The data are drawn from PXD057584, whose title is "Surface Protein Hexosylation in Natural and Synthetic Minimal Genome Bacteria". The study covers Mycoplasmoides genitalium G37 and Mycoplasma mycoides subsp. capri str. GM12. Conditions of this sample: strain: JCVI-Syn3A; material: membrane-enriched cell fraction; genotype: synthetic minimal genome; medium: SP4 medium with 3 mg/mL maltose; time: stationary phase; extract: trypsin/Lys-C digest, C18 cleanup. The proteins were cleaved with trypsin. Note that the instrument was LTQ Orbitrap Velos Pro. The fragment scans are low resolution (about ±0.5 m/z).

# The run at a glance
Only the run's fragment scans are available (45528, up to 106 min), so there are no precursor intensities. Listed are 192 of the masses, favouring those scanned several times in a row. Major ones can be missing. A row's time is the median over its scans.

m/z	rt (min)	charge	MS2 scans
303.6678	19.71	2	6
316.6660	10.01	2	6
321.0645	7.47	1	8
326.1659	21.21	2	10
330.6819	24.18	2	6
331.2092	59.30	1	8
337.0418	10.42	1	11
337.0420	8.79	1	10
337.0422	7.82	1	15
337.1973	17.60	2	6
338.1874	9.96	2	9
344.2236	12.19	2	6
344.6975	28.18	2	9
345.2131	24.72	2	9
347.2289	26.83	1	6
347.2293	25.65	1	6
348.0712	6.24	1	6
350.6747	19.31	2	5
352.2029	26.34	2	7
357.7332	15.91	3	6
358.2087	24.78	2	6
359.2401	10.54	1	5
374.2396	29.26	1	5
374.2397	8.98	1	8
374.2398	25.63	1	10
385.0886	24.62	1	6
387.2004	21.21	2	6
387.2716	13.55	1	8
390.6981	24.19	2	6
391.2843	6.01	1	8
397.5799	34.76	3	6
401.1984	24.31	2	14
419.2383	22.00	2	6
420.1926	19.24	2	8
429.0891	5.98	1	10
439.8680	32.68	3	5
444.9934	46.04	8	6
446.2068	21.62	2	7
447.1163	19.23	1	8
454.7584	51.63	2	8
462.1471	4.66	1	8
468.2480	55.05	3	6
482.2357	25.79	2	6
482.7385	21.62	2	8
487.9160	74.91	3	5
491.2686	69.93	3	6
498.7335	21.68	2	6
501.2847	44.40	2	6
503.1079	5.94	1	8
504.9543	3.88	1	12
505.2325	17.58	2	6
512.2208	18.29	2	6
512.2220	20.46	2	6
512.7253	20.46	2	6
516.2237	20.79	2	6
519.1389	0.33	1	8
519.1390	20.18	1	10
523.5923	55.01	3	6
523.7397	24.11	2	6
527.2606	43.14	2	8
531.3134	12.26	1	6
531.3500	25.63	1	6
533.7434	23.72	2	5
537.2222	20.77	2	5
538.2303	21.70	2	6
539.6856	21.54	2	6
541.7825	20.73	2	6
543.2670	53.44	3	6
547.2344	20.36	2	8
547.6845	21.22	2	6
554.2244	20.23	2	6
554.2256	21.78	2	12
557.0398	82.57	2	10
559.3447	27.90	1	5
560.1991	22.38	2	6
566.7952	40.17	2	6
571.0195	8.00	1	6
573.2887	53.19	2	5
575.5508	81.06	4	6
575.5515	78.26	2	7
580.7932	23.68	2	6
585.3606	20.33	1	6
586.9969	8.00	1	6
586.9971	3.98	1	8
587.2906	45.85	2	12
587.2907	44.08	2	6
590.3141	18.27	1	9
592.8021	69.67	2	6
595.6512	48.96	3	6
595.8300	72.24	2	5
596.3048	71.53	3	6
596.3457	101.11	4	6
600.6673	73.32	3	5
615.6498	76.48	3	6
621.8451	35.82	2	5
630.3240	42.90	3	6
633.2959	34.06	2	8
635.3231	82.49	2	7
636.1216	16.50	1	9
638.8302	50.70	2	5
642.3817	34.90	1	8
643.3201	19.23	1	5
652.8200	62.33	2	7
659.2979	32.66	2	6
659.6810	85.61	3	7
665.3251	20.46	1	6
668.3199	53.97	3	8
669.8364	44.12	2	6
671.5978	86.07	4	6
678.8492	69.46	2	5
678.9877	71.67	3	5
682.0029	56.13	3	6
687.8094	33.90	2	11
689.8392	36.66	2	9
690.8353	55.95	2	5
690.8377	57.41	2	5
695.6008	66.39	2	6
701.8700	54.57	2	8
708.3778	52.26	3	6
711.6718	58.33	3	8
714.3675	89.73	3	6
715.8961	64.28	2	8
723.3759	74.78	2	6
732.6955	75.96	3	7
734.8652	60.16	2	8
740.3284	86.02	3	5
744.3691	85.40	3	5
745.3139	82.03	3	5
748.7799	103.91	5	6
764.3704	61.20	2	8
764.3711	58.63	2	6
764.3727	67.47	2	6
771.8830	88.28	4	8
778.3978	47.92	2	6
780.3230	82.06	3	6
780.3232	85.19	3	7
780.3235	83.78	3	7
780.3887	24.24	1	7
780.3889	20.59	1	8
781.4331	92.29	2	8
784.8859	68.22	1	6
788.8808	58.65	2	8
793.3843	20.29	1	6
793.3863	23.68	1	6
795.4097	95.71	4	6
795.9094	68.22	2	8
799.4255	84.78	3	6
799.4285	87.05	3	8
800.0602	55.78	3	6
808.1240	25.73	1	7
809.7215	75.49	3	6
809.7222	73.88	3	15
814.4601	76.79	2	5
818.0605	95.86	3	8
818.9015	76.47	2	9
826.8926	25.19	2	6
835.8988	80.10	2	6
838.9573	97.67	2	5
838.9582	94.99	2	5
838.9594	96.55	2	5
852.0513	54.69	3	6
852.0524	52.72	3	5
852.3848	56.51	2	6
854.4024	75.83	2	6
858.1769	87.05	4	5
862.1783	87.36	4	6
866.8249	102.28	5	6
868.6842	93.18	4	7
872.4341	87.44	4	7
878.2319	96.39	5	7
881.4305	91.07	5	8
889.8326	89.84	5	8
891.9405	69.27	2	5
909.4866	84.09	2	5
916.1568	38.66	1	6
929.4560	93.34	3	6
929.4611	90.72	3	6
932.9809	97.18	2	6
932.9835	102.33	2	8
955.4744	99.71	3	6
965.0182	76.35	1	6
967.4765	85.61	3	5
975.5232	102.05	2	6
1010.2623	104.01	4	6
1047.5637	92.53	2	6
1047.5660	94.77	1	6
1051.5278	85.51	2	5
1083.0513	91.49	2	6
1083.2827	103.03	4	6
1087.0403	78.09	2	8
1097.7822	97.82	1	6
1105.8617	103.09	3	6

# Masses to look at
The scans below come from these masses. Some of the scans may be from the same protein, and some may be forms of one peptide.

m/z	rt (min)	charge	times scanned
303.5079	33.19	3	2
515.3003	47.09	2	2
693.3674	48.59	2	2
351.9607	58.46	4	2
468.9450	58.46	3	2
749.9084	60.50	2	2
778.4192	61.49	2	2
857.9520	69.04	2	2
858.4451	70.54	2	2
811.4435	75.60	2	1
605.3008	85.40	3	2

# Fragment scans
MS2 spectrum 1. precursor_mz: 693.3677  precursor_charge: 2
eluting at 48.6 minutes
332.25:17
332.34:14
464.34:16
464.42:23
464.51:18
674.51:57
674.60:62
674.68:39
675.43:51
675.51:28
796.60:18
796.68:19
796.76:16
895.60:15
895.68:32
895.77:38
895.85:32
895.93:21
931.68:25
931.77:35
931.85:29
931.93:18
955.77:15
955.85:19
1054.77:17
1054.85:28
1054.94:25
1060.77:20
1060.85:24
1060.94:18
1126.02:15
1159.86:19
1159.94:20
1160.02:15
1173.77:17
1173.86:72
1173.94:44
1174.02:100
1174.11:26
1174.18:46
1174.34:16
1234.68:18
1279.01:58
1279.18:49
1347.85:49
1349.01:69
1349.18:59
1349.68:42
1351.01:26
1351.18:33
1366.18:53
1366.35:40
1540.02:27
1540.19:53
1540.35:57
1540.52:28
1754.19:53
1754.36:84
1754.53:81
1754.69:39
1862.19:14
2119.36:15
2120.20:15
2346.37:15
Proposed peptide: IVLENEEQVANK (about even)
From: Glucosamine-6-phosphate deaminase (nagB, Q6MSF4, Mycoplasma mycoides), if the peptide is right
Matched peaks:
332.25:17 [y3]
332.34:14 [?]
464.34:16 [?]
464.42:23 [?]
464.51:18 [?]
674.51:57 [?]
674.60:62 [?]
674.68:39 [?]
675.43:51 [?]
675.51:28 [?]
796.60:18 [?]
796.68:19 [?]
796.76:16 [?]
895.60:15 [?]
895.68:32 [?]
895.77:38 [?]
895.85:32 [?]
895.93:21 [?]
931.68:25 [?]
931.77:35 [y8]
931.85:29 [?]
931.93:18 [?]
955.77:15 [?]
955.85:19 [b8]
1054.77:17 [?]
1054.85:28 [b9]
1054.94:25 [?]
1060.77:20 [?]
1060.85:24 [y9]
1060.94:18 [?]
1126.02:15 [b10]
1159.86:19 [?]
1159.94:20 [?]
1160.02:15 [?]
1173.77:17 [?]
1173.86:72 [?]
1173.94:44 [?]
1174.02:100 [y10]
1174.11:26 [?]
1174.18:46 [?]
1174.34:16 [?]
1234.68:18 [?]
1279.01:58 [?]
1279.18:49 [?]
1347.85:49 [?]
1349.01:69 [?]
1349.18:59 [?]
1349.68:42 [?]
1351.01:26 [?]
1351.18:33 [?]
1366.18:53 [?]
1366.35:40 [?]
1540.02:27 [?]
1540.19:53 [?]
1540.35:57 [?]
1540.52:28 [?]
1754.19:53 [?]
1754.36:84 [?]
1754.53:81 [?]
1754.69:39 [?]
1862.19:14 [?]
2119.36:15 [?]
2120.20:15 [?]
2346.37:15 [?]

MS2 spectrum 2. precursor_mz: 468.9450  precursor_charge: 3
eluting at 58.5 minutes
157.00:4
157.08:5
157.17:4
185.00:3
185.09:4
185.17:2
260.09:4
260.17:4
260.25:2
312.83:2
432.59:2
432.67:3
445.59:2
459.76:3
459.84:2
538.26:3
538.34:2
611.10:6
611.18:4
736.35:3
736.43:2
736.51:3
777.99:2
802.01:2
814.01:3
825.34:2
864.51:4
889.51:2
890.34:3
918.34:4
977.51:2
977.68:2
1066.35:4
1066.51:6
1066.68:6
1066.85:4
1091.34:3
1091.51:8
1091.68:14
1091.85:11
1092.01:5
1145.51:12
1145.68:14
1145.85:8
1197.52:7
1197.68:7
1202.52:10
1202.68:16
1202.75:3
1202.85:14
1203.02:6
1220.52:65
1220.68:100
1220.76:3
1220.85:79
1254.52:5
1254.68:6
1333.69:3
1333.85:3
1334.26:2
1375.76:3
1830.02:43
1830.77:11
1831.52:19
Proposed peptide: AIENIKPHLELK (almost certain)
From: Small ribosomal subunit protein uS7 (rpsG, Q8VMU1, Mycoplasma mycoides)
Matched peaks:
157.00:4 [?]
157.08:5 [a2]
157.17:4 [?]
185.00:3 [?]
185.09:4 [b2]
185.17:2 [?]
260.09:4 [?]
260.17:4 [y2]
260.25:2 [?]
312.83:2 [?]
432.59:2 [?]
432.67:3 [y7^2+]
445.59:2 [?]
459.76:3 [?]
459.84:2 [?]
538.26:3 [?]
538.34:2 [?]
611.10:6 [y10^2+]
611.18:4 [?]
736.35:3 [?]
736.43:2 [?]
736.51:3 [y6]
777.99:2 [?]
802.01:2 [?]
814.01:3 [?]
825.34:2 [?]
864.51:4 [y7]
889.51:2 [?]
890.34:3 [?]
918.34:4 [?]
977.51:2 [?]
977.68:2 [y8]
1066.35:4 [?]
1066.51:6 [?]
1066.68:6 [?]
1066.85:4 [?]
1091.34:3 [?]
1091.51:8 [?]
1091.68:14 [y9]
1091.85:11 [?]
1092.01:5 [?]
1145.51:12 [?]
1145.68:14 [b10]
1145.85:8 [?]
1197.52:7 [?]
1197.68:7 [?]
1202.52:10 [?]
1202.68:16 [y10-18]
1202.75:3 [?]
1202.85:14 [?]
1203.02:6 [?]
1220.52:65 [?]
1220.68:100 [y10]
1220.76:3 [?]
1220.85:79 [?]
1254.52:5 [?]
1254.68:6 [?]
1333.69:3 [y11]
1333.85:3 [?]
1334.26:2 [?]
1375.76:3 [?]
1830.02:43 [?]
1830.77:11 [?]
1831.52:19 [?]

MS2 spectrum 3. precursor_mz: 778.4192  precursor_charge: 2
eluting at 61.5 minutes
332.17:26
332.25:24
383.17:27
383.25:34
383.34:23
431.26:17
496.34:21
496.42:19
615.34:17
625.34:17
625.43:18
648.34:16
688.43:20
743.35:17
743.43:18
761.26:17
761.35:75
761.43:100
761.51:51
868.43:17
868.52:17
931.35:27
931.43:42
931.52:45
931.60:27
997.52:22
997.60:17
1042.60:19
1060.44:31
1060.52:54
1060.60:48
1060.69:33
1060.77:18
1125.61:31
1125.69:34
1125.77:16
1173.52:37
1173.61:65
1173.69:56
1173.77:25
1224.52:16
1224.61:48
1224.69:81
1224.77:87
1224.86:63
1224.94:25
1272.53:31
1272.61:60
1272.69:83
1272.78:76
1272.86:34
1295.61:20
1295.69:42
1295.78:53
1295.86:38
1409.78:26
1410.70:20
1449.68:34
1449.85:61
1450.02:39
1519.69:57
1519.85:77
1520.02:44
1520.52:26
Proposed peptide: [Carbamidomethyl]-LIVLENEEQVANK (more likely than not)
From: Glucosamine-6-phosphate deaminase (nagB, Q6MSF4, Mycoplasma mycoides), if the peptide is right
Matched peaks:
332.17:26 [y3]
332.25:24 [?]
383.17:27 [?]
383.25:34 [b3]
383.34:23 [?]
431.26:17 [y4]
496.34:21 [b4]
496.42:19 [?]
615.34:17 [?]
625.34:17 [?]
625.43:18 [b5]
648.34:16 [?]
688.43:20 [y6]
743.35:17 [?]
743.43:18 [?]
761.26:17 [?]
761.35:75 [?]
761.43:100 [?]
761.51:51 [?]
868.43:17 [?]
868.52:17 [b7]
931.35:27 [?]
931.43:42 [?]
931.52:45 [y8]
931.60:27 [?]
997.52:22 [b8]
997.60:17 [?]
1042.60:19 [y9-18]
1060.44:31 [?]
1060.52:54 [y9]
1060.60:48 [?]
1060.69:33 [?]
1060.77:18 [?]
1125.61:31 [?]
1125.69:34 [b9]
1125.77:16 [?]
1173.52:37 [?]
1173.61:65 [y10]
1173.69:56 [?]
1173.77:25 [?]
1224.52:16 [?]
1224.61:48 [?]
1224.69:81 [?]
1224.77:87 [b10]
1224.86:63 [?]
1224.94:25 [?]
1272.53:31 [?]
1272.61:60 [?]
1272.69:83 [y11]
1272.78:76 [?]
1272.86:34 [?]
1295.61:20 [?]
1295.69:42 [?]
1295.78:53 [b11]
1295.86:38 [?]
1409.78:26 [b12]
1410.70:20 [b12 iso1]
1449.68:34 [?]
1449.85:61 [?]
1450.02:39 [?]
1519.69:57 [?]
1519.85:77 [?]
1520.02:44 [?]
1520.52:26 [?]

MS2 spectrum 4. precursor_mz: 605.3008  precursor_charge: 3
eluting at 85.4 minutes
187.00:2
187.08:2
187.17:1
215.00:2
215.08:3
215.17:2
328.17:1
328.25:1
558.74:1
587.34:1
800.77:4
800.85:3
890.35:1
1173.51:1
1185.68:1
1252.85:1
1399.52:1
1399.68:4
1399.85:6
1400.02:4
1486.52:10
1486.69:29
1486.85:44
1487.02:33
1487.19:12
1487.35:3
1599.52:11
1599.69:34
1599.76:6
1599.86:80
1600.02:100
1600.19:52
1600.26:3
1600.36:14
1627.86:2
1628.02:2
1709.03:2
Proposed peptide: DVISFNLDEYKDIDK (highly likely)
From: Glucosamine-6-phosphate deaminase (nagB, Q6MSF4, Mycoplasma mycoides)
Matched peaks:
187.00:2 [?]
187.08:2 [?]
187.17:1 [?]
215.00:2 [?]
215.08:3 [b2]
215.17:2 [?]
328.17:1 [b3]
328.25:1 [?]
558.74:1 [?]
587.34:1 [?]
800.77:4 [y13^2+]
800.85:3 [?]
890.35:1 [?]
1173.51:1 [?]
1185.68:1 [?]
1252.85:1 [?]
1399.52:1 [?]
1399.68:4 [?]
1399.85:6 [y11]
1400.02:4 [?]
1486.52:10 [?]
1486.69:29 [?]
1486.85:44 [y12]
1487.02:33 [?]
1487.19:12 [?]
1487.35:3 [?]
1599.52:11 [?]
1599.69:34 [?]
1599.76:6 [?]
1599.86:80 [?]
1600.02:100 [y13]
1600.19:52 [?]
1600.26:3 [?]
1600.36:14 [?]
1627.86:2 [?]
1628.02:2 [?]
1709.03:2 [?]

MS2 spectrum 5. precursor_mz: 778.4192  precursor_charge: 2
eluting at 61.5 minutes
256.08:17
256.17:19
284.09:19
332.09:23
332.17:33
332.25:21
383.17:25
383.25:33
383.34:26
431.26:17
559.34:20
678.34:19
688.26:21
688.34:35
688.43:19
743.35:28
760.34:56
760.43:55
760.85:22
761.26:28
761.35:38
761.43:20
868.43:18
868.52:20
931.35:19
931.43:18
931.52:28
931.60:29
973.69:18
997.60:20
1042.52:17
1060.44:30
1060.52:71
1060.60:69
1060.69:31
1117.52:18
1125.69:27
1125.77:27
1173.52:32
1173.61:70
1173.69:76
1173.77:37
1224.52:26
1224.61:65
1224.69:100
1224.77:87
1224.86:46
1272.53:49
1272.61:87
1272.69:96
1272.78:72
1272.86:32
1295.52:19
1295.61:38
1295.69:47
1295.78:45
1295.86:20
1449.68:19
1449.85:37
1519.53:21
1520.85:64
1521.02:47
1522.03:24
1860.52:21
Proposed peptide: [Carbamidomethyl]-LIVLENEEQVANK (more likely than not)
From: Glucosamine-6-phosphate deaminase (nagB, Q6MSF4, Mycoplasma mycoides), if the peptide is right
Matched peaks:
256.08:17 [?]
256.17:19 [a2]
284.09:19 [b2]
332.09:23 [?]
332.17:33 [y3]
332.25:21 [?]
383.17:25 [?]
383.25:33 [b3]
383.34:26 [?]
431.26:17 [y4]
559.34:20 [y5]
678.34:19 [?]
688.26:21 [?]
688.34:35 [y6]
688.43:19 [?]
743.35:28 [?]
760.34:56 [?]
760.43:55 [?]
760.85:22 [?]
761.26:28 [?]
761.35:38 [?]
761.43:20 [?]
868.43:18 [?]
868.52:20 [b7]
931.35:19 [?]
931.43:18 [?]
931.52:28 [?]
931.60:29 [y8]
973.69:18 [?]
997.60:20 [b8]
1042.52:17 [y9-18]
1060.44:30 [?]
1060.52:71 [y9]
1060.60:69 [?]
1060.69:31 [?]
1117.52:18 [?]
1125.69:27 [b9]
1125.77:27 [?]
1173.52:32 [?]
1173.61:70 [?]
1173.69:76 [y10]
1173.77:37 [?]
1224.52:26 [?]
1224.61:65 [?]
1224.69:100 [b10]
1224.77:87 [?]
1224.86:46 [?]
1272.53:49 [?]
1272.61:87 [?]
1272.69:96 [y11]
1272.78:72 [?]
1272.86:32 [?]
1295.52:19 [?]
1295.61:38 [?]
1295.69:47 [b11]
1295.78:45 [?]
1295.86:20 [?]
1449.68:19 [?]
1449.85:37 [?]
1519.53:21 [?]
1520.85:64 [?]
1521.02:47 [?]
1522.03:24 [?]
1860.52:21 [?]

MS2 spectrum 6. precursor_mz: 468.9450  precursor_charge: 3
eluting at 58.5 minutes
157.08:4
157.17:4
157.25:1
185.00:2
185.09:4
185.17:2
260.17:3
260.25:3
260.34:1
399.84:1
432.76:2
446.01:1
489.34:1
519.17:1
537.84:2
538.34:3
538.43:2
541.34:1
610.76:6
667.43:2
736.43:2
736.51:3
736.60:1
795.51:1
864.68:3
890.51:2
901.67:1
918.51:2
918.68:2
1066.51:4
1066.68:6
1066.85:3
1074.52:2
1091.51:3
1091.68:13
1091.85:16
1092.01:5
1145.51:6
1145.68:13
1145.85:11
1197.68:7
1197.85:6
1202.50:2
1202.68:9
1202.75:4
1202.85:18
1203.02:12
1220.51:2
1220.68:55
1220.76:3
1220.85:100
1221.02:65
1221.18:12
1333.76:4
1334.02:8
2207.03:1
The same precursor as scan 2 and at about the same time. Recurring here: that scan's y2, y6, y7, y7^2+, y9, y10, y10^2+ and y11.
Proposed peptide: AIENIKPHLELK (almost certain)
From: Small ribosomal subunit protein uS7 (rpsG, Q8VMU1, Mycoplasma mycoides)
Matched peaks:
157.08:4 [a2]
157.17:4 [?]
157.25:1 [?]
185.00:2 [?]
185.09:4 [b2]
185.17:2 [?]
260.17:3 [?]
260.25:3 [y2]
260.34:1 [?]
399.84:1 [?]
432.76:2 [y7^2+]
446.01:1 [?]
489.34:1 [?]
519.17:1 [?]
537.84:2 [?]
538.34:3 [?]
538.43:2 [?]
541.34:1 [b5]
610.76:6 [y10^2+]
667.43:2 [y11^2+]
736.43:2 [?]
736.51:3 [y6]
736.60:1 [?]
795.51:1 [?]
864.68:3 [y7]
890.51:2 [?]
901.67:1 [?]
918.51:2 [?]
918.68:2 [?]
1066.51:4 [?]
1066.68:6 [?]
1066.85:3 [?]
1074.52:2 [?]
1091.51:3 [?]
1091.68:13 [?]
1091.85:16 [y9]
1092.01:5 [?]
1145.51:6 [?]
1145.68:13 [b10]
1145.85:11 [?]
1197.68:7 [?]
1197.85:6 [?]
1202.50:2 [?]
1202.68:9 [?]
1202.75:4 [?]
1202.85:18 [y10-18]
1203.02:12 [?]
1220.51:2 [?]
1220.68:55 [?]
1220.76:3 [?]
1220.85:100 [y10]
1221.02:65 [?]
1221.18:12 [?]
1333.76:4 [?]
1334.02:8 [y11]
2207.03:1 [?]

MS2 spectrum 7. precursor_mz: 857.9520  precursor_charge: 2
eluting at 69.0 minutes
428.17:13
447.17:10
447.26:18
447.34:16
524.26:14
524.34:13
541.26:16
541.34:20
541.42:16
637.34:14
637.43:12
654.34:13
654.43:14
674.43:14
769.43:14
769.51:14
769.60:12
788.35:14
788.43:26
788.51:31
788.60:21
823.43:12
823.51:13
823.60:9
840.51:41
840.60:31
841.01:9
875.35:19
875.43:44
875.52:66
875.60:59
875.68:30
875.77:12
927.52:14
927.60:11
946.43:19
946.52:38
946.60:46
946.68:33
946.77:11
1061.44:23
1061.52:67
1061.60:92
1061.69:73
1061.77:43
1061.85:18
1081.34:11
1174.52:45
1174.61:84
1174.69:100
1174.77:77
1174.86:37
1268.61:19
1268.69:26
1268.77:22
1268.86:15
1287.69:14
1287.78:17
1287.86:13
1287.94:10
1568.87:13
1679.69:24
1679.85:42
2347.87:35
Proposed peptide: LANEIIDASNNIGGSVK (almost certain)
From: Small ribosomal subunit protein uS7 (rpsG, Q8VMU1, Mycoplasma mycoides)
Matched peaks:
428.17:13 [b4]
447.17:10 [?]
447.26:18 [y5]
447.34:16 [?]
524.26:14 [b5-17]
524.34:13 [?]
541.26:16 [?]
541.34:20 [b5]
541.42:16 [?]
637.34:14 [b6-17]
637.43:12 [?]
654.34:13 [?]
654.43:14 [b6]
674.43:14 [y7]
769.43:14 [b7]
769.51:14 [?]
769.60:12 [?]
788.35:14 [?]
788.43:26 [?]
788.51:31 [y8]
788.60:21 [?]
823.43:12 [?]
823.51:13 [b8-17]
823.60:9 [?]
840.51:41 [b8]
840.60:31 [?]
841.01:9 [?]
875.35:19 [?]
875.43:44 [?]
875.52:66 [y9]
875.60:59 [?]
875.68:30 [?]
875.77:12 [?]
927.52:14 [b9]
927.60:11 [?]
946.43:19 [?]
946.52:38 [?]
946.60:46 [y10]
946.68:33 [?]
946.77:11 [?]
1061.44:23 [?]
1061.52:67 [?]
1061.60:92 [y11]
1061.69:73 [?]
1061.77:43 [?]
1061.85:18 [?]
1081.34:11 [?]
1174.52:45 [?]
1174.61:84 [?]
1174.69:100 [y12]
1174.77:77 [?]
1174.86:37 [?]
1268.61:19 [?]
1268.69:26 [b12]
1268.77:22 [?]
1268.86:15 [?]
1287.69:14 [?]
1287.78:17 [y13]
1287.86:13 [?]
1287.94:10 [?]
1568.87:13 [b16]
1679.69:24 [?]
1679.85:42 [?]
2347.87:35 [?]

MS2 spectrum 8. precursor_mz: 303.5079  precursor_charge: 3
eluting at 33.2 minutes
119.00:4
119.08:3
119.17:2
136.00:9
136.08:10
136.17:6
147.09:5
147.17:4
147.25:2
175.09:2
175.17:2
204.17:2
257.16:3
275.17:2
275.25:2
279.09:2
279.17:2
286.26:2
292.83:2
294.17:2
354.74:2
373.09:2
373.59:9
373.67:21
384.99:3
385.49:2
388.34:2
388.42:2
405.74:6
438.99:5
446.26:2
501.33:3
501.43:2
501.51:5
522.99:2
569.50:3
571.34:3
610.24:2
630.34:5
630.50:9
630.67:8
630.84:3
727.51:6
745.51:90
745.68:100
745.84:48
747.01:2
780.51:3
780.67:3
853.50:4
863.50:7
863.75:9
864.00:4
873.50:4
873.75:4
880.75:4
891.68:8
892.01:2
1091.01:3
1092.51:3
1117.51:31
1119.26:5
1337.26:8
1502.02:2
Proposed peptide: YDELIKK (almost certain)
From: Glucosamine-6-phosphate deaminase (nagB, Q6MSF4, Mycoplasma mycoides) (or a close relative)
Matched peaks:
119.00:4 [?]
119.08:3 [?]
119.17:2 [?]
136.00:9 [?]
136.08:10 [Imm-Y]
136.17:6 [?]
147.09:5 [y1]
147.17:4 [?]
147.25:2 [?]
175.09:2 [?]
175.17:2 [?]
204.17:2 [?]
257.16:3 [?]
275.17:2 [y2]
275.25:2 [?]
279.09:2 [?]
279.17:2 [b2]
286.26:2 [?]
292.83:2 [?]
294.17:2 [?]
354.74:2 [?]
373.09:2 [?]
373.59:9 [?]
373.67:21 [y6^2+]
384.99:3 [?]
385.49:2 [?]
388.34:2 [y3]
388.42:2 [?]
405.74:6 [?]
438.99:5 [?]
446.26:2 [?]
501.33:3 [?]
501.43:2 [?]
501.51:5 [y4]
522.99:2 [?]
569.50:3 [?]
571.34:3 [?]
610.24:2 [?]
630.34:5 [?]
630.50:9 [y5]
630.67:8 [?]
630.84:3 [?]
727.51:6 [y6-18]
745.51:90 [?]
745.68:100 [y6]
745.84:48 [?]
747.01:2 [?]
780.51:3 [?]
780.67:3 [?]
853.50:4 [?]
863.50:7 [?]
863.75:9 [?]
864.00:4 [?]
873.50:4 [?]
873.75:4 [?]
880.75:4 [?]
891.68:8 [?]
892.01:2 [?]
1091.01:3 [?]
1092.51:3 [?]
1117.51:31 [?]
1119.26:5 [?]
1337.26:8 [?]
1502.02:2 [?]

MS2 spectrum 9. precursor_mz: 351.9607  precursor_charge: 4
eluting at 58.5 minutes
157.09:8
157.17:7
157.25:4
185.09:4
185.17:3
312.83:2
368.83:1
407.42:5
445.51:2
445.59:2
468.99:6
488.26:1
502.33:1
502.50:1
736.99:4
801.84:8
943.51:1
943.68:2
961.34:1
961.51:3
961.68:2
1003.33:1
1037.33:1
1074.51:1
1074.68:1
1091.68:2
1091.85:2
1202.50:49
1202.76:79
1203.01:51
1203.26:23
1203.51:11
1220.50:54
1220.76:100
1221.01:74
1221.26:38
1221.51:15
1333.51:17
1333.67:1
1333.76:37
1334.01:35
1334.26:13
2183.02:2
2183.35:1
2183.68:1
The same neutral mass as scan 2, at another charge and at about the same time. Shared peaks include scan 2's b2, y9, y10 and y11.
Proposed peptide: AIENIKPHLELK (highly likely)
From: Small ribosomal subunit protein uS7 (rpsG, Q8VMU1, Mycoplasma mycoides)
Matched peaks:
157.09:8 [a2]
157.17:7 [?]
157.25:4 [?]
185.09:4 [b2]
185.17:3 [?]
312.83:2 [?]
368.83:1 [?]
407.42:5 [?]
445.51:2 [y11^3+]
445.59:2 [?]
468.99:6 [?]
488.26:1 [?]
502.33:1 [y4]
502.50:1 [?]
736.99:4 [?]
801.84:8 [?]
943.51:1 [?]
943.68:2 [?]
961.34:1 [?]
961.51:3 [?]
961.68:2 [?]
1003.33:1 [?]
1037.33:1 [?]
1074.51:1 [?]
1074.68:1 [?]
1091.68:2 [?]
1091.85:2 [y9]
1202.50:49 [?]
1202.76:79 [?]
1203.01:51 [?]
1203.26:23 [?]
1203.51:11 [?]
1220.50:54 [?]
1220.76:100 [y10]
1221.01:74 [?]
1221.26:38 [?]
1221.51:15 [?]
1333.51:17 [?]
1333.67:1 [?]
1333.76:37 [y11]
1334.01:35 [?]
1334.26:13 [?]
2183.02:2 [?]
2183.35:1 [?]
2183.68:1 [?]

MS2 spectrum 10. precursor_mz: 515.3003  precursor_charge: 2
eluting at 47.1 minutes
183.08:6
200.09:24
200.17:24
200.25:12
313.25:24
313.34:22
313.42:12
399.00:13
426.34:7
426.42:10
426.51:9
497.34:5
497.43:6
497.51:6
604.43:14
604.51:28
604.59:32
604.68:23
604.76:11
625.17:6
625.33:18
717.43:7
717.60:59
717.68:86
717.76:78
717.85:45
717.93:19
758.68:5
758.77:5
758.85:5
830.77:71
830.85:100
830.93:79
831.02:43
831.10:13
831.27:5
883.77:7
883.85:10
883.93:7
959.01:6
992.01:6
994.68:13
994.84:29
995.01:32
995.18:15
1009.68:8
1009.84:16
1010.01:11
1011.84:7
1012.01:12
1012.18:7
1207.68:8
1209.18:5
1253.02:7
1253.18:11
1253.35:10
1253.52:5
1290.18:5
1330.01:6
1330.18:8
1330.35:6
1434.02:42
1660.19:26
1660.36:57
Proposed peptide: AQIISEQIK (more likely than not)
From: Glucosamine-6-phosphate deaminase (nagB, Q6MSF4, Mycoplasma mycoides), if the peptide is right
Matched peaks:
183.08:6 [b2-17]
200.09:24 [?]
200.17:24 [b2]
200.25:12 [?]
313.25:24 [b3]
313.34:22 [?]
313.42:12 [?]
399.00:13 [?]
426.34:7 [?]
426.42:10 [b4]
426.51:9 [?]
497.34:5 [?]
497.43:6 [?]
497.51:6 [?]
604.43:14 [?]
604.51:28 [?]
604.59:32 [y5]
604.68:23 [?]
604.76:11 [?]
625.17:6 [?]
625.33:18 [?]
717.43:7 [?]
717.60:59 [?]
717.68:86 [y6]
717.76:78 [?]
717.85:45 [?]
717.93:19 [?]
758.68:5 [?]
758.77:5 [?]
758.85:5 [?]
830.77:71 [?]
830.85:100 [y7]
830.93:79 [?]
831.02:43 [?]
831.10:13 [?]
831.27:5 [?]
883.77:7 [?]
883.85:10 [b8]
883.93:7 [?]
959.01:6 [y8]
992.01:6 [?]
994.68:13 [?]
994.84:29 [?]
995.01:32 [?]
995.18:15 [?]
1009.68:8 [?]
1009.84:16 [?]
1010.01:11 [?]
1011.84:7 [?]
1012.01:12 [?]
1012.18:7 [?]
1207.68:8 [?]
1209.18:5 [?]
1253.02:7 [?]
1253.18:11 [?]
1253.35:10 [?]
1253.52:5 [?]
1290.18:5 [?]
1330.01:6 [?]
1330.18:8 [?]
1330.35:6 [?]
1434.02:42 [?]
1660.19:26 [?]
1660.36:57 [?]

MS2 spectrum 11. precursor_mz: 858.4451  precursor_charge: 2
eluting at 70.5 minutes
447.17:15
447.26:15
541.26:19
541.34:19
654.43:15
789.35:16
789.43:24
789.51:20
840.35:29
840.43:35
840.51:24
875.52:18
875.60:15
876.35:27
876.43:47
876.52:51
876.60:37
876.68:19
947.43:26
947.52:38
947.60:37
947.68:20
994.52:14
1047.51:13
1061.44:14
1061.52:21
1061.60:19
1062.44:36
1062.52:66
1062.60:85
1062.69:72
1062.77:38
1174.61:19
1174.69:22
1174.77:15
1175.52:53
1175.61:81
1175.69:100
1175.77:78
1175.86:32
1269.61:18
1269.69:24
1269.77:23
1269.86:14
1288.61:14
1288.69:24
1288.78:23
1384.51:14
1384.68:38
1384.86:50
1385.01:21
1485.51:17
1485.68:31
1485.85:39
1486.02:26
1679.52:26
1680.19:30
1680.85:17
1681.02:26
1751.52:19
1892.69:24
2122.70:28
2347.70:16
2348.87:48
Relative to scan 7, this peptide measures about 0.99 Da heavier. The peaks in common include scan 7's b5, b6, b8 and y5.
Proposed peptide: LANEIIDASNN[Deamidated]IGGSVK (about even) or LANEIIDASN[Deamidated]NIGGSVK (less likely)
From: Small ribosomal subunit protein uS7 (rpsG, Q8VMU1, Mycoplasma mycoides)
Matched peaks (best match):
447.17:15 [?]
447.26:15 [y5]
541.26:19 [b5]
541.34:19 [?]
654.43:15 [b6]
789.35:16 [?]
789.43:24 [y8]
789.51:20 [?]
840.35:29 [?]
840.43:35 [b8]
840.51:24 [?]
875.52:18 [?]
875.60:15 [?]
876.35:27 [?]
876.43:47 [?]
876.52:51 [y9]
876.60:37 [?]
876.68:19 [?]
947.43:26 [?]
947.52:38 [y10]
947.60:37 [?]
947.68:20 [?]
994.52:14 [?]
1047.51:13 [?]
1061.44:14 [?]
1061.52:21 [?]
1061.60:19 [?]
1062.44:36 [?]
1062.52:66 [?]
1062.60:85 [y11]
1062.69:72 [?]
1062.77:38 [?]
1174.61:19 [?]
1174.69:22 [?]
1174.77:15 [?]
1175.52:53 [?]
1175.61:81 [?]
1175.69:100 [y12]
1175.77:78 [?]
1175.86:32 [?]
1269.61:18 [?]
1269.69:24 [b12]
1269.77:23 [?]
1269.86:14 [?]
1288.61:14 [?]
1288.69:24 [y13]
1288.78:23 [?]
1384.51:14 [?]
1384.68:38 [?]
1384.86:50 [?]
1385.01:21 [?]
1485.51:17 [?]
1485.68:31 [?]
1485.85:39 [?]
1486.02:26 [?]
1679.52:26 [?]
1680.19:30 [?]
1680.85:17 [?]
1681.02:26 [?]
1751.52:19 [?]
1892.69:24 [?]
2122.70:28 [?]
2347.70:16 [?]
2348.87:48 [?]

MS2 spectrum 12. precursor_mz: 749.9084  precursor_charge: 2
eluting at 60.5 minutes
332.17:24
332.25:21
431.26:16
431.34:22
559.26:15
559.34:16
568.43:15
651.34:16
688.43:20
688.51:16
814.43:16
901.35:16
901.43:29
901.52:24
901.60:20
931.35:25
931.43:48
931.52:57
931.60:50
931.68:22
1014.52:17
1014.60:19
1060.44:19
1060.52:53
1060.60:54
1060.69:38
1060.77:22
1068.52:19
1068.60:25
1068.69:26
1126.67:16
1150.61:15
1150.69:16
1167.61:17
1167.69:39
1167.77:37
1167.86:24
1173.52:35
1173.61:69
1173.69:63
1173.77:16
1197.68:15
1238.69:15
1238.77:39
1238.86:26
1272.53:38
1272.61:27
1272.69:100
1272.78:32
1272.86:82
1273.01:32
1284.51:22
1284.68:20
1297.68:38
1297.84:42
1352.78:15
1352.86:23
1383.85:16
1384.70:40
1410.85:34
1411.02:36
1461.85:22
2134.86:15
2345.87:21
Proposed peptide: LIVLENEEQVANK (highly likely)
From: Glucosamine-6-phosphate deaminase (nagB, Q6MSF4, Mycoplasma mycoides)
Matched peaks:
332.17:24 [y3]
332.25:21 [?]
431.26:16 [?]
431.34:22 [y4]
559.26:15 [?]
559.34:16 [y5]
568.43:15 [b5]
651.34:16 [?]
688.43:20 [y6]
688.51:16 [?]
814.43:16 [?]
901.35:16 [?]
901.43:29 [?]
901.52:24 [?]
901.60:20 [?]
931.35:25 [?]
931.43:48 [?]
931.52:57 [y8]
931.60:50 [?]
931.68:22 [?]
1014.52:17 [?]
1014.60:19 [?]
1060.44:19 [?]
1060.52:53 [?]
1060.60:54 [y9]
1060.69:38 [?]
1060.77:22 [?]
1068.52:19 [?]
1068.60:25 [?]
1068.69:26 [b9]
1126.67:16 [?]
1150.61:15 [?]
1150.69:16 [b10-17]
1167.61:17 [?]
1167.69:39 [b10]
1167.77:37 [?]
1167.86:24 [?]
1173.52:35 [?]
1173.61:69 [y10]
1173.69:63 [?]
1173.77:16 [?]
1197.68:15 [?]
1238.69:15 [?]
1238.77:39 [b11]
1238.86:26 [?]
1272.53:38 [?]
1272.61:27 [?]
1272.69:100 [y11]
1272.78:32 [?]
1272.86:82 [?]
1273.01:32 [?]
1284.51:22 [?]
1284.68:20 [?]
1297.68:38 [?]
1297.84:42 [?]
1352.78:15 [?]
1352.86:23 [b12]
1383.85:16 [?]
1384.70:40 [?]
1410.85:34 [?]
1411.02:36 [?]
1461.85:22 [?]
2134.86:15 [?]
2345.87:21 [?]

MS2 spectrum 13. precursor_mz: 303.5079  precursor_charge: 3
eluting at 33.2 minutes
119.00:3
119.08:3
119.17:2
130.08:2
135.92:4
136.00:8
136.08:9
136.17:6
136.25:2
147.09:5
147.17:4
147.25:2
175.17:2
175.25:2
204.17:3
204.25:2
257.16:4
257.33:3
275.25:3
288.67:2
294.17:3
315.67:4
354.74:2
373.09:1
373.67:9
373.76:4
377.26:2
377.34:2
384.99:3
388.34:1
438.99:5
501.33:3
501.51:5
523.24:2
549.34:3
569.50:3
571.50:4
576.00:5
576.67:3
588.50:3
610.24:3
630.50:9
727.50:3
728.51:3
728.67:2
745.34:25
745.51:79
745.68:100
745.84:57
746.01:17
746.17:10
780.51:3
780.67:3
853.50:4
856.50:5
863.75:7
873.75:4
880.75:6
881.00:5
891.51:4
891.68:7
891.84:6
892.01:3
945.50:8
Same precursor as scan 8 and at about the same time. The peaks in common include scan 8's y1, y2, y3, y4, y5, y6 and y6^2+.
Proposed peptide: YDELIKK (almost certain)
From: Glucosamine-6-phosphate deaminase (nagB, Q6MSF4, Mycoplasma mycoides) (or a close relative)
Matched peaks:
119.00:3 [?]
119.08:3 [?]
119.17:2 [?]
130.08:2 [?]
135.92:4 [?]
136.00:8 [?]
136.08:9 [Imm-Y]
136.17:6 [?]
136.25:2 [?]
147.09:5 [y1]
147.17:4 [?]
147.25:2 [?]
175.17:2 [?]
175.25:2 [?]
204.17:3 [?]
204.25:2 [?]
257.16:4 [?]
257.33:3 [?]
275.25:3 [y2]
288.67:2 [?]
294.17:3 [?]
315.67:4 [?]
354.74:2 [?]
373.09:1 [?]
373.67:9 [y6^2+]
373.76:4 [?]
377.26:2 [?]
377.34:2 [?]
384.99:3 [?]
388.34:1 [y3]
438.99:5 [?]
501.33:3 [?]
501.51:5 [y4]
523.24:2 [?]
549.34:3 [?]
569.50:3 [?]
571.50:4 [?]
576.00:5 [?]
576.67:3 [?]
588.50:3 [?]
610.24:3 [?]
630.50:9 [y5]
727.50:3 [?]
728.51:3 [?]
728.67:2 [?]
745.34:25 [?]
745.51:79 [?]
745.68:100 [y6]
745.84:57 [?]
746.01:17 [?]
746.17:10 [?]
780.51:3 [?]
780.67:3 [?]
853.50:4 [?]
856.50:5 [?]
863.75:7 [?]
873.75:4 [?]
880.75:6 [?]
881.00:5 [?]
891.51:4 [?]
891.68:7 [?]
891.84:6 [?]
892.01:3 [?]
945.50:8 [?]

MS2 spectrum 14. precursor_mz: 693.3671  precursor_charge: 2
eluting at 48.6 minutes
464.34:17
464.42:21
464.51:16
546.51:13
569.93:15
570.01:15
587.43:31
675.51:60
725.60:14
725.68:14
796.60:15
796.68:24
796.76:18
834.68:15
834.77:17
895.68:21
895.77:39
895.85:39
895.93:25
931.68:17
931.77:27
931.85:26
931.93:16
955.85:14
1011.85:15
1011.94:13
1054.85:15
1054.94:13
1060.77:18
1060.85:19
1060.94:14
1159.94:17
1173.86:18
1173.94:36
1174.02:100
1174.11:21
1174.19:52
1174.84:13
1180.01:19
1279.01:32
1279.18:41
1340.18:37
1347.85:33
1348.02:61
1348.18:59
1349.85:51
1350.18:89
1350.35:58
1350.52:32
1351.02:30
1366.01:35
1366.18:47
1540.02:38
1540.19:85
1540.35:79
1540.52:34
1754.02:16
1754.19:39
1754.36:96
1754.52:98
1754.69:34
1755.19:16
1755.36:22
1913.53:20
Proposed peptide: IVLENEEQVANK (about even)
From: Glucosamine-6-phosphate deaminase (nagB, Q6MSF4, Mycoplasma mycoides), if the peptide is right
Matched peaks:
464.34:17 [?]
464.42:21 [?]
464.51:16 [?]
546.51:13 [?]
569.93:15 [?]
570.01:15 [?]
587.43:31 [y10^2+]
675.51:60 [?]
725.60:14 [?]
725.68:14 [?]
796.60:15 [?]
796.68:24 [?]
796.76:18 [?]
834.68:15 [?]
834.77:17 [?]
895.68:21 [?]
895.77:39 [?]
895.85:39 [?]
895.93:25 [?]
931.68:17 [y8]
931.77:27 [?]
931.85:26 [?]
931.93:16 [?]
955.85:14 [?]
1011.85:15 [?]
1011.94:13 [?]
1054.85:15 [?]
1054.94:13 [?]
1060.77:18 [?]
1060.85:19 [?]
1060.94:14 [?]
1159.94:17 [?]
1173.86:18 [?]
1173.94:36 [?]
1174.02:100 [?]
1174.11:21 [?]
1174.19:52 [?]
1174.84:13 [?]
1180.01:19 [?]
1279.01:32 [?]
1279.18:41 [?]
1340.18:37 [?]
1347.85:33 [?]
1348.02:61 [?]
1348.18:59 [?]
1349.85:51 [?]
1350.18:89 [?]
1350.35:58 [?]
1350.52:32 [?]
1351.02:30 [?]
1366.01:35 [?]
1366.18:47 [?]
1540.02:38 [?]
1540.19:85 [?]
1540.35:79 [?]
1540.52:34 [?]
1754.02:16 [?]
1754.19:39 [?]
1754.36:96 [?]
1754.52:98 [?]
1754.69:34 [?]
1755.19:16 [?]
1755.36:22 [?]
1913.53:20 [?]

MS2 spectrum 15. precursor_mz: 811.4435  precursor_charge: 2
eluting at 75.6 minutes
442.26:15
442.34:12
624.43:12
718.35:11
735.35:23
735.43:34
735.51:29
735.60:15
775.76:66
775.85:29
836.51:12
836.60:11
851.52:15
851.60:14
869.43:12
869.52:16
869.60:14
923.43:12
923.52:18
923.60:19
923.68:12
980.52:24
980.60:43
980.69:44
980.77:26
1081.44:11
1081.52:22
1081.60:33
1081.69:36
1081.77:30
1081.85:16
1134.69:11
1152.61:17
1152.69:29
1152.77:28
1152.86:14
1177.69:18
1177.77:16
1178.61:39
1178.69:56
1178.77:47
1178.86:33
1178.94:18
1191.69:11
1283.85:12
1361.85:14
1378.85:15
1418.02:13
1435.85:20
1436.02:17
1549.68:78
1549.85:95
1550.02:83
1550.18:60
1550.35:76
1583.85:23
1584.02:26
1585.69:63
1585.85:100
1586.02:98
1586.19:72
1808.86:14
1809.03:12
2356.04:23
Proposed peptide: SVLGLATGSTPINTYK (highly likely)
From: Glucosamine-6-phosphate deaminase (nagB, Q6MSF4, Mycoplasma mycoides)
Matched peaks:
442.26:15 [?]
442.34:12 [a5]
624.43:12 [b7-18]
718.35:11 [y14^2+ or y6-17]
735.35:23 [?]
735.43:34 [y6]
735.51:29 [?]
735.60:15 [?]
775.76:66 [?]
775.85:29 [?]
836.51:12 [y7]
836.60:11 [?]
851.52:15 [?]
851.60:14 [?]
869.43:12 [?]
869.52:16 [b10-18]
869.60:14 [?]
923.43:12 [?]
923.52:18 [?]
923.60:19 [y8]
923.68:12 [?]
980.52:24 [?]
980.60:43 [?]
980.69:44 [y9]
980.77:26 [?]
1081.44:11 [?]
1081.52:22 [?]
1081.60:33 [?]
1081.69:36 [y10]
1081.77:30 [?]
1081.85:16 [?]
1134.69:11 [y11-18]
1152.61:17 [?]
1152.69:29 [y11]
1152.77:28 [?]
1152.86:14 [?]
1177.69:18 [?]
1177.77:16 [?]
1178.61:39 [?]
1178.69:56 [?]
1178.77:47 [?]
1178.86:33 [?]
1178.94:18 [?]
1191.69:11 [?]
1283.85:12 [?]
1361.85:14 [?]
1378.85:15 [?]
1418.02:13 [?]
1435.85:20 [y14]
1436.02:17 [?]
1549.68:78 [?]
1549.85:95 [?]
1550.02:83 [?]
1550.18:60 [?]
1550.35:76 [?]
1583.85:23 [?]
1584.02:26 [?]
1585.69:63 [?]
1585.85:100 [?]
1586.02:98 [?]
1586.19:72 [?]
1808.86:14 [?]
1809.03:12 [?]
2356.04:23 [?]

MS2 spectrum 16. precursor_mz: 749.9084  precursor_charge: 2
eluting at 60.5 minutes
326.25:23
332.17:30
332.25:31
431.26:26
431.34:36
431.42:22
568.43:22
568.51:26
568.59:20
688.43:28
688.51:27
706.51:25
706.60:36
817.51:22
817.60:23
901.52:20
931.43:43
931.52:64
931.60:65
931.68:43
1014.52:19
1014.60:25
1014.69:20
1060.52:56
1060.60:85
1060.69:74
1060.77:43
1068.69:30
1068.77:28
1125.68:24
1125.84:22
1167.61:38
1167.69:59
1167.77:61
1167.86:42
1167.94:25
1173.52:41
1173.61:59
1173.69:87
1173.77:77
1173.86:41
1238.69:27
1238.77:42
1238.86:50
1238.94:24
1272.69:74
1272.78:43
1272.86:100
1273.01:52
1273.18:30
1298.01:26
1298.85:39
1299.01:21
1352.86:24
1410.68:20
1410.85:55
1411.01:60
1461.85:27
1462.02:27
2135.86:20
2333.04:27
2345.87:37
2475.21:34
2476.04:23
The same precursor as scan 12 and at about the same time. Recurring here: scan 12's b12, y3, y4, y6, y8, y9, y10 and y11.
Proposed peptide: LIVLENEEQVANK (almost certain)
From: Glucosamine-6-phosphate deaminase (nagB, Q6MSF4, Mycoplasma mycoides)
Matched peaks:
326.25:23 [b3]
332.17:30 [?]
332.25:31 [y3]
431.26:26 [?]
431.34:36 [y4]
431.42:22 [?]
568.43:22 [?]
568.51:26 [b5]
568.59:20 [?]
688.43:28 [y6]
688.51:27 [?]
706.51:25 [?]
706.60:36 [?]
817.51:22 [?]
817.60:23 [y7]
901.52:20 [?]
931.43:43 [?]
931.52:64 [?]
931.60:65 [y8]
931.68:43 [?]
1014.52:19 [?]
1014.60:25 [?]
1014.69:20 [?]
1060.52:56 [?]
1060.60:85 [y9]
1060.69:74 [?]
1060.77:43 [?]
1068.69:30 [b9]
1068.77:28 [?]
1125.68:24 [?]
1125.84:22 [?]
1167.61:38 [?]
1167.69:59 [?]
1167.77:61 [b10]
1167.86:42 [?]
1167.94:25 [?]
1173.52:41 [?]
1173.61:59 [?]
1173.69:87 [y10]
1173.77:77 [?]
1173.86:41 [?]
1238.69:27 [?]
1238.77:42 [?]
1238.86:50 [b11]
1238.94:24 [?]
1272.69:74 [?]
1272.78:43 [?]
1272.86:100 [y11]
1273.01:52 [?]
1273.18:30 [?]
1298.01:26 [?]
1298.85:39 [?]
1299.01:21 [?]
1352.86:24 [b12]
1410.68:20 [?]
1410.85:55 [?]
1411.01:60 [?]
1461.85:27 [?]
1462.02:27 [?]
2135.86:20 [?]
2333.04:27 [?]
2345.87:37 [?]
2475.21:34 [?]
2476.04:23 [?]

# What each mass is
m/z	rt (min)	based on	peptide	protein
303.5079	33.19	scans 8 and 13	YDELIKK	nagB (or a close relative)
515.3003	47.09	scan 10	AQIISEQIK (uncertain)	nagB, if the peptide is right
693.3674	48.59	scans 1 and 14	IVLENEEQVANK (uncertain)	nagB, if the peptide is right
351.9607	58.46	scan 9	AIENIKPHLELK	rpsG
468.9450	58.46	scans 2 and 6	AIENIKPHLELK	rpsG
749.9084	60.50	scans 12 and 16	LIVLENEEQVANK	nagB
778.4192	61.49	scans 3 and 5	[Carbamidomethyl]-LIVLENEEQVANK (uncertain)	nagB, if the peptide is right
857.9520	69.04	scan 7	LANEIIDASNNIGGSVK	rpsG
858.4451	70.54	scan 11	LANEIIDASNN[Deamidated]IGGSVK (site uncertain)	rpsG
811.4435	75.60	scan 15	SVLGLATGSTPINTYK	nagB
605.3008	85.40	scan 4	DVISFNLDEYKDIDK	nagB

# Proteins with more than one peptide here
- Scans 2, 6, 7, 9 and 11: 2 peptides of Small ribosomal subunit protein uS7 (rpsG, Q8VMU1, Mycoplasma mycoides). These scans cover residues 64-75 and 119-135 of its 155 residues.
- Scans 4, 8, 12, 13, 15 and 16: 4 peptides of Glucosamine-6-phosphate deaminase (nagB, Q6MSF4, Mycoplasma mycoides). These scans cover residues 3-15, 30-45, 60-74 and 113-119 of its 244 residues. 1 of the peptides could also come from a close relative. Scans 1, 3, 5, 10 and 14 may belong here too.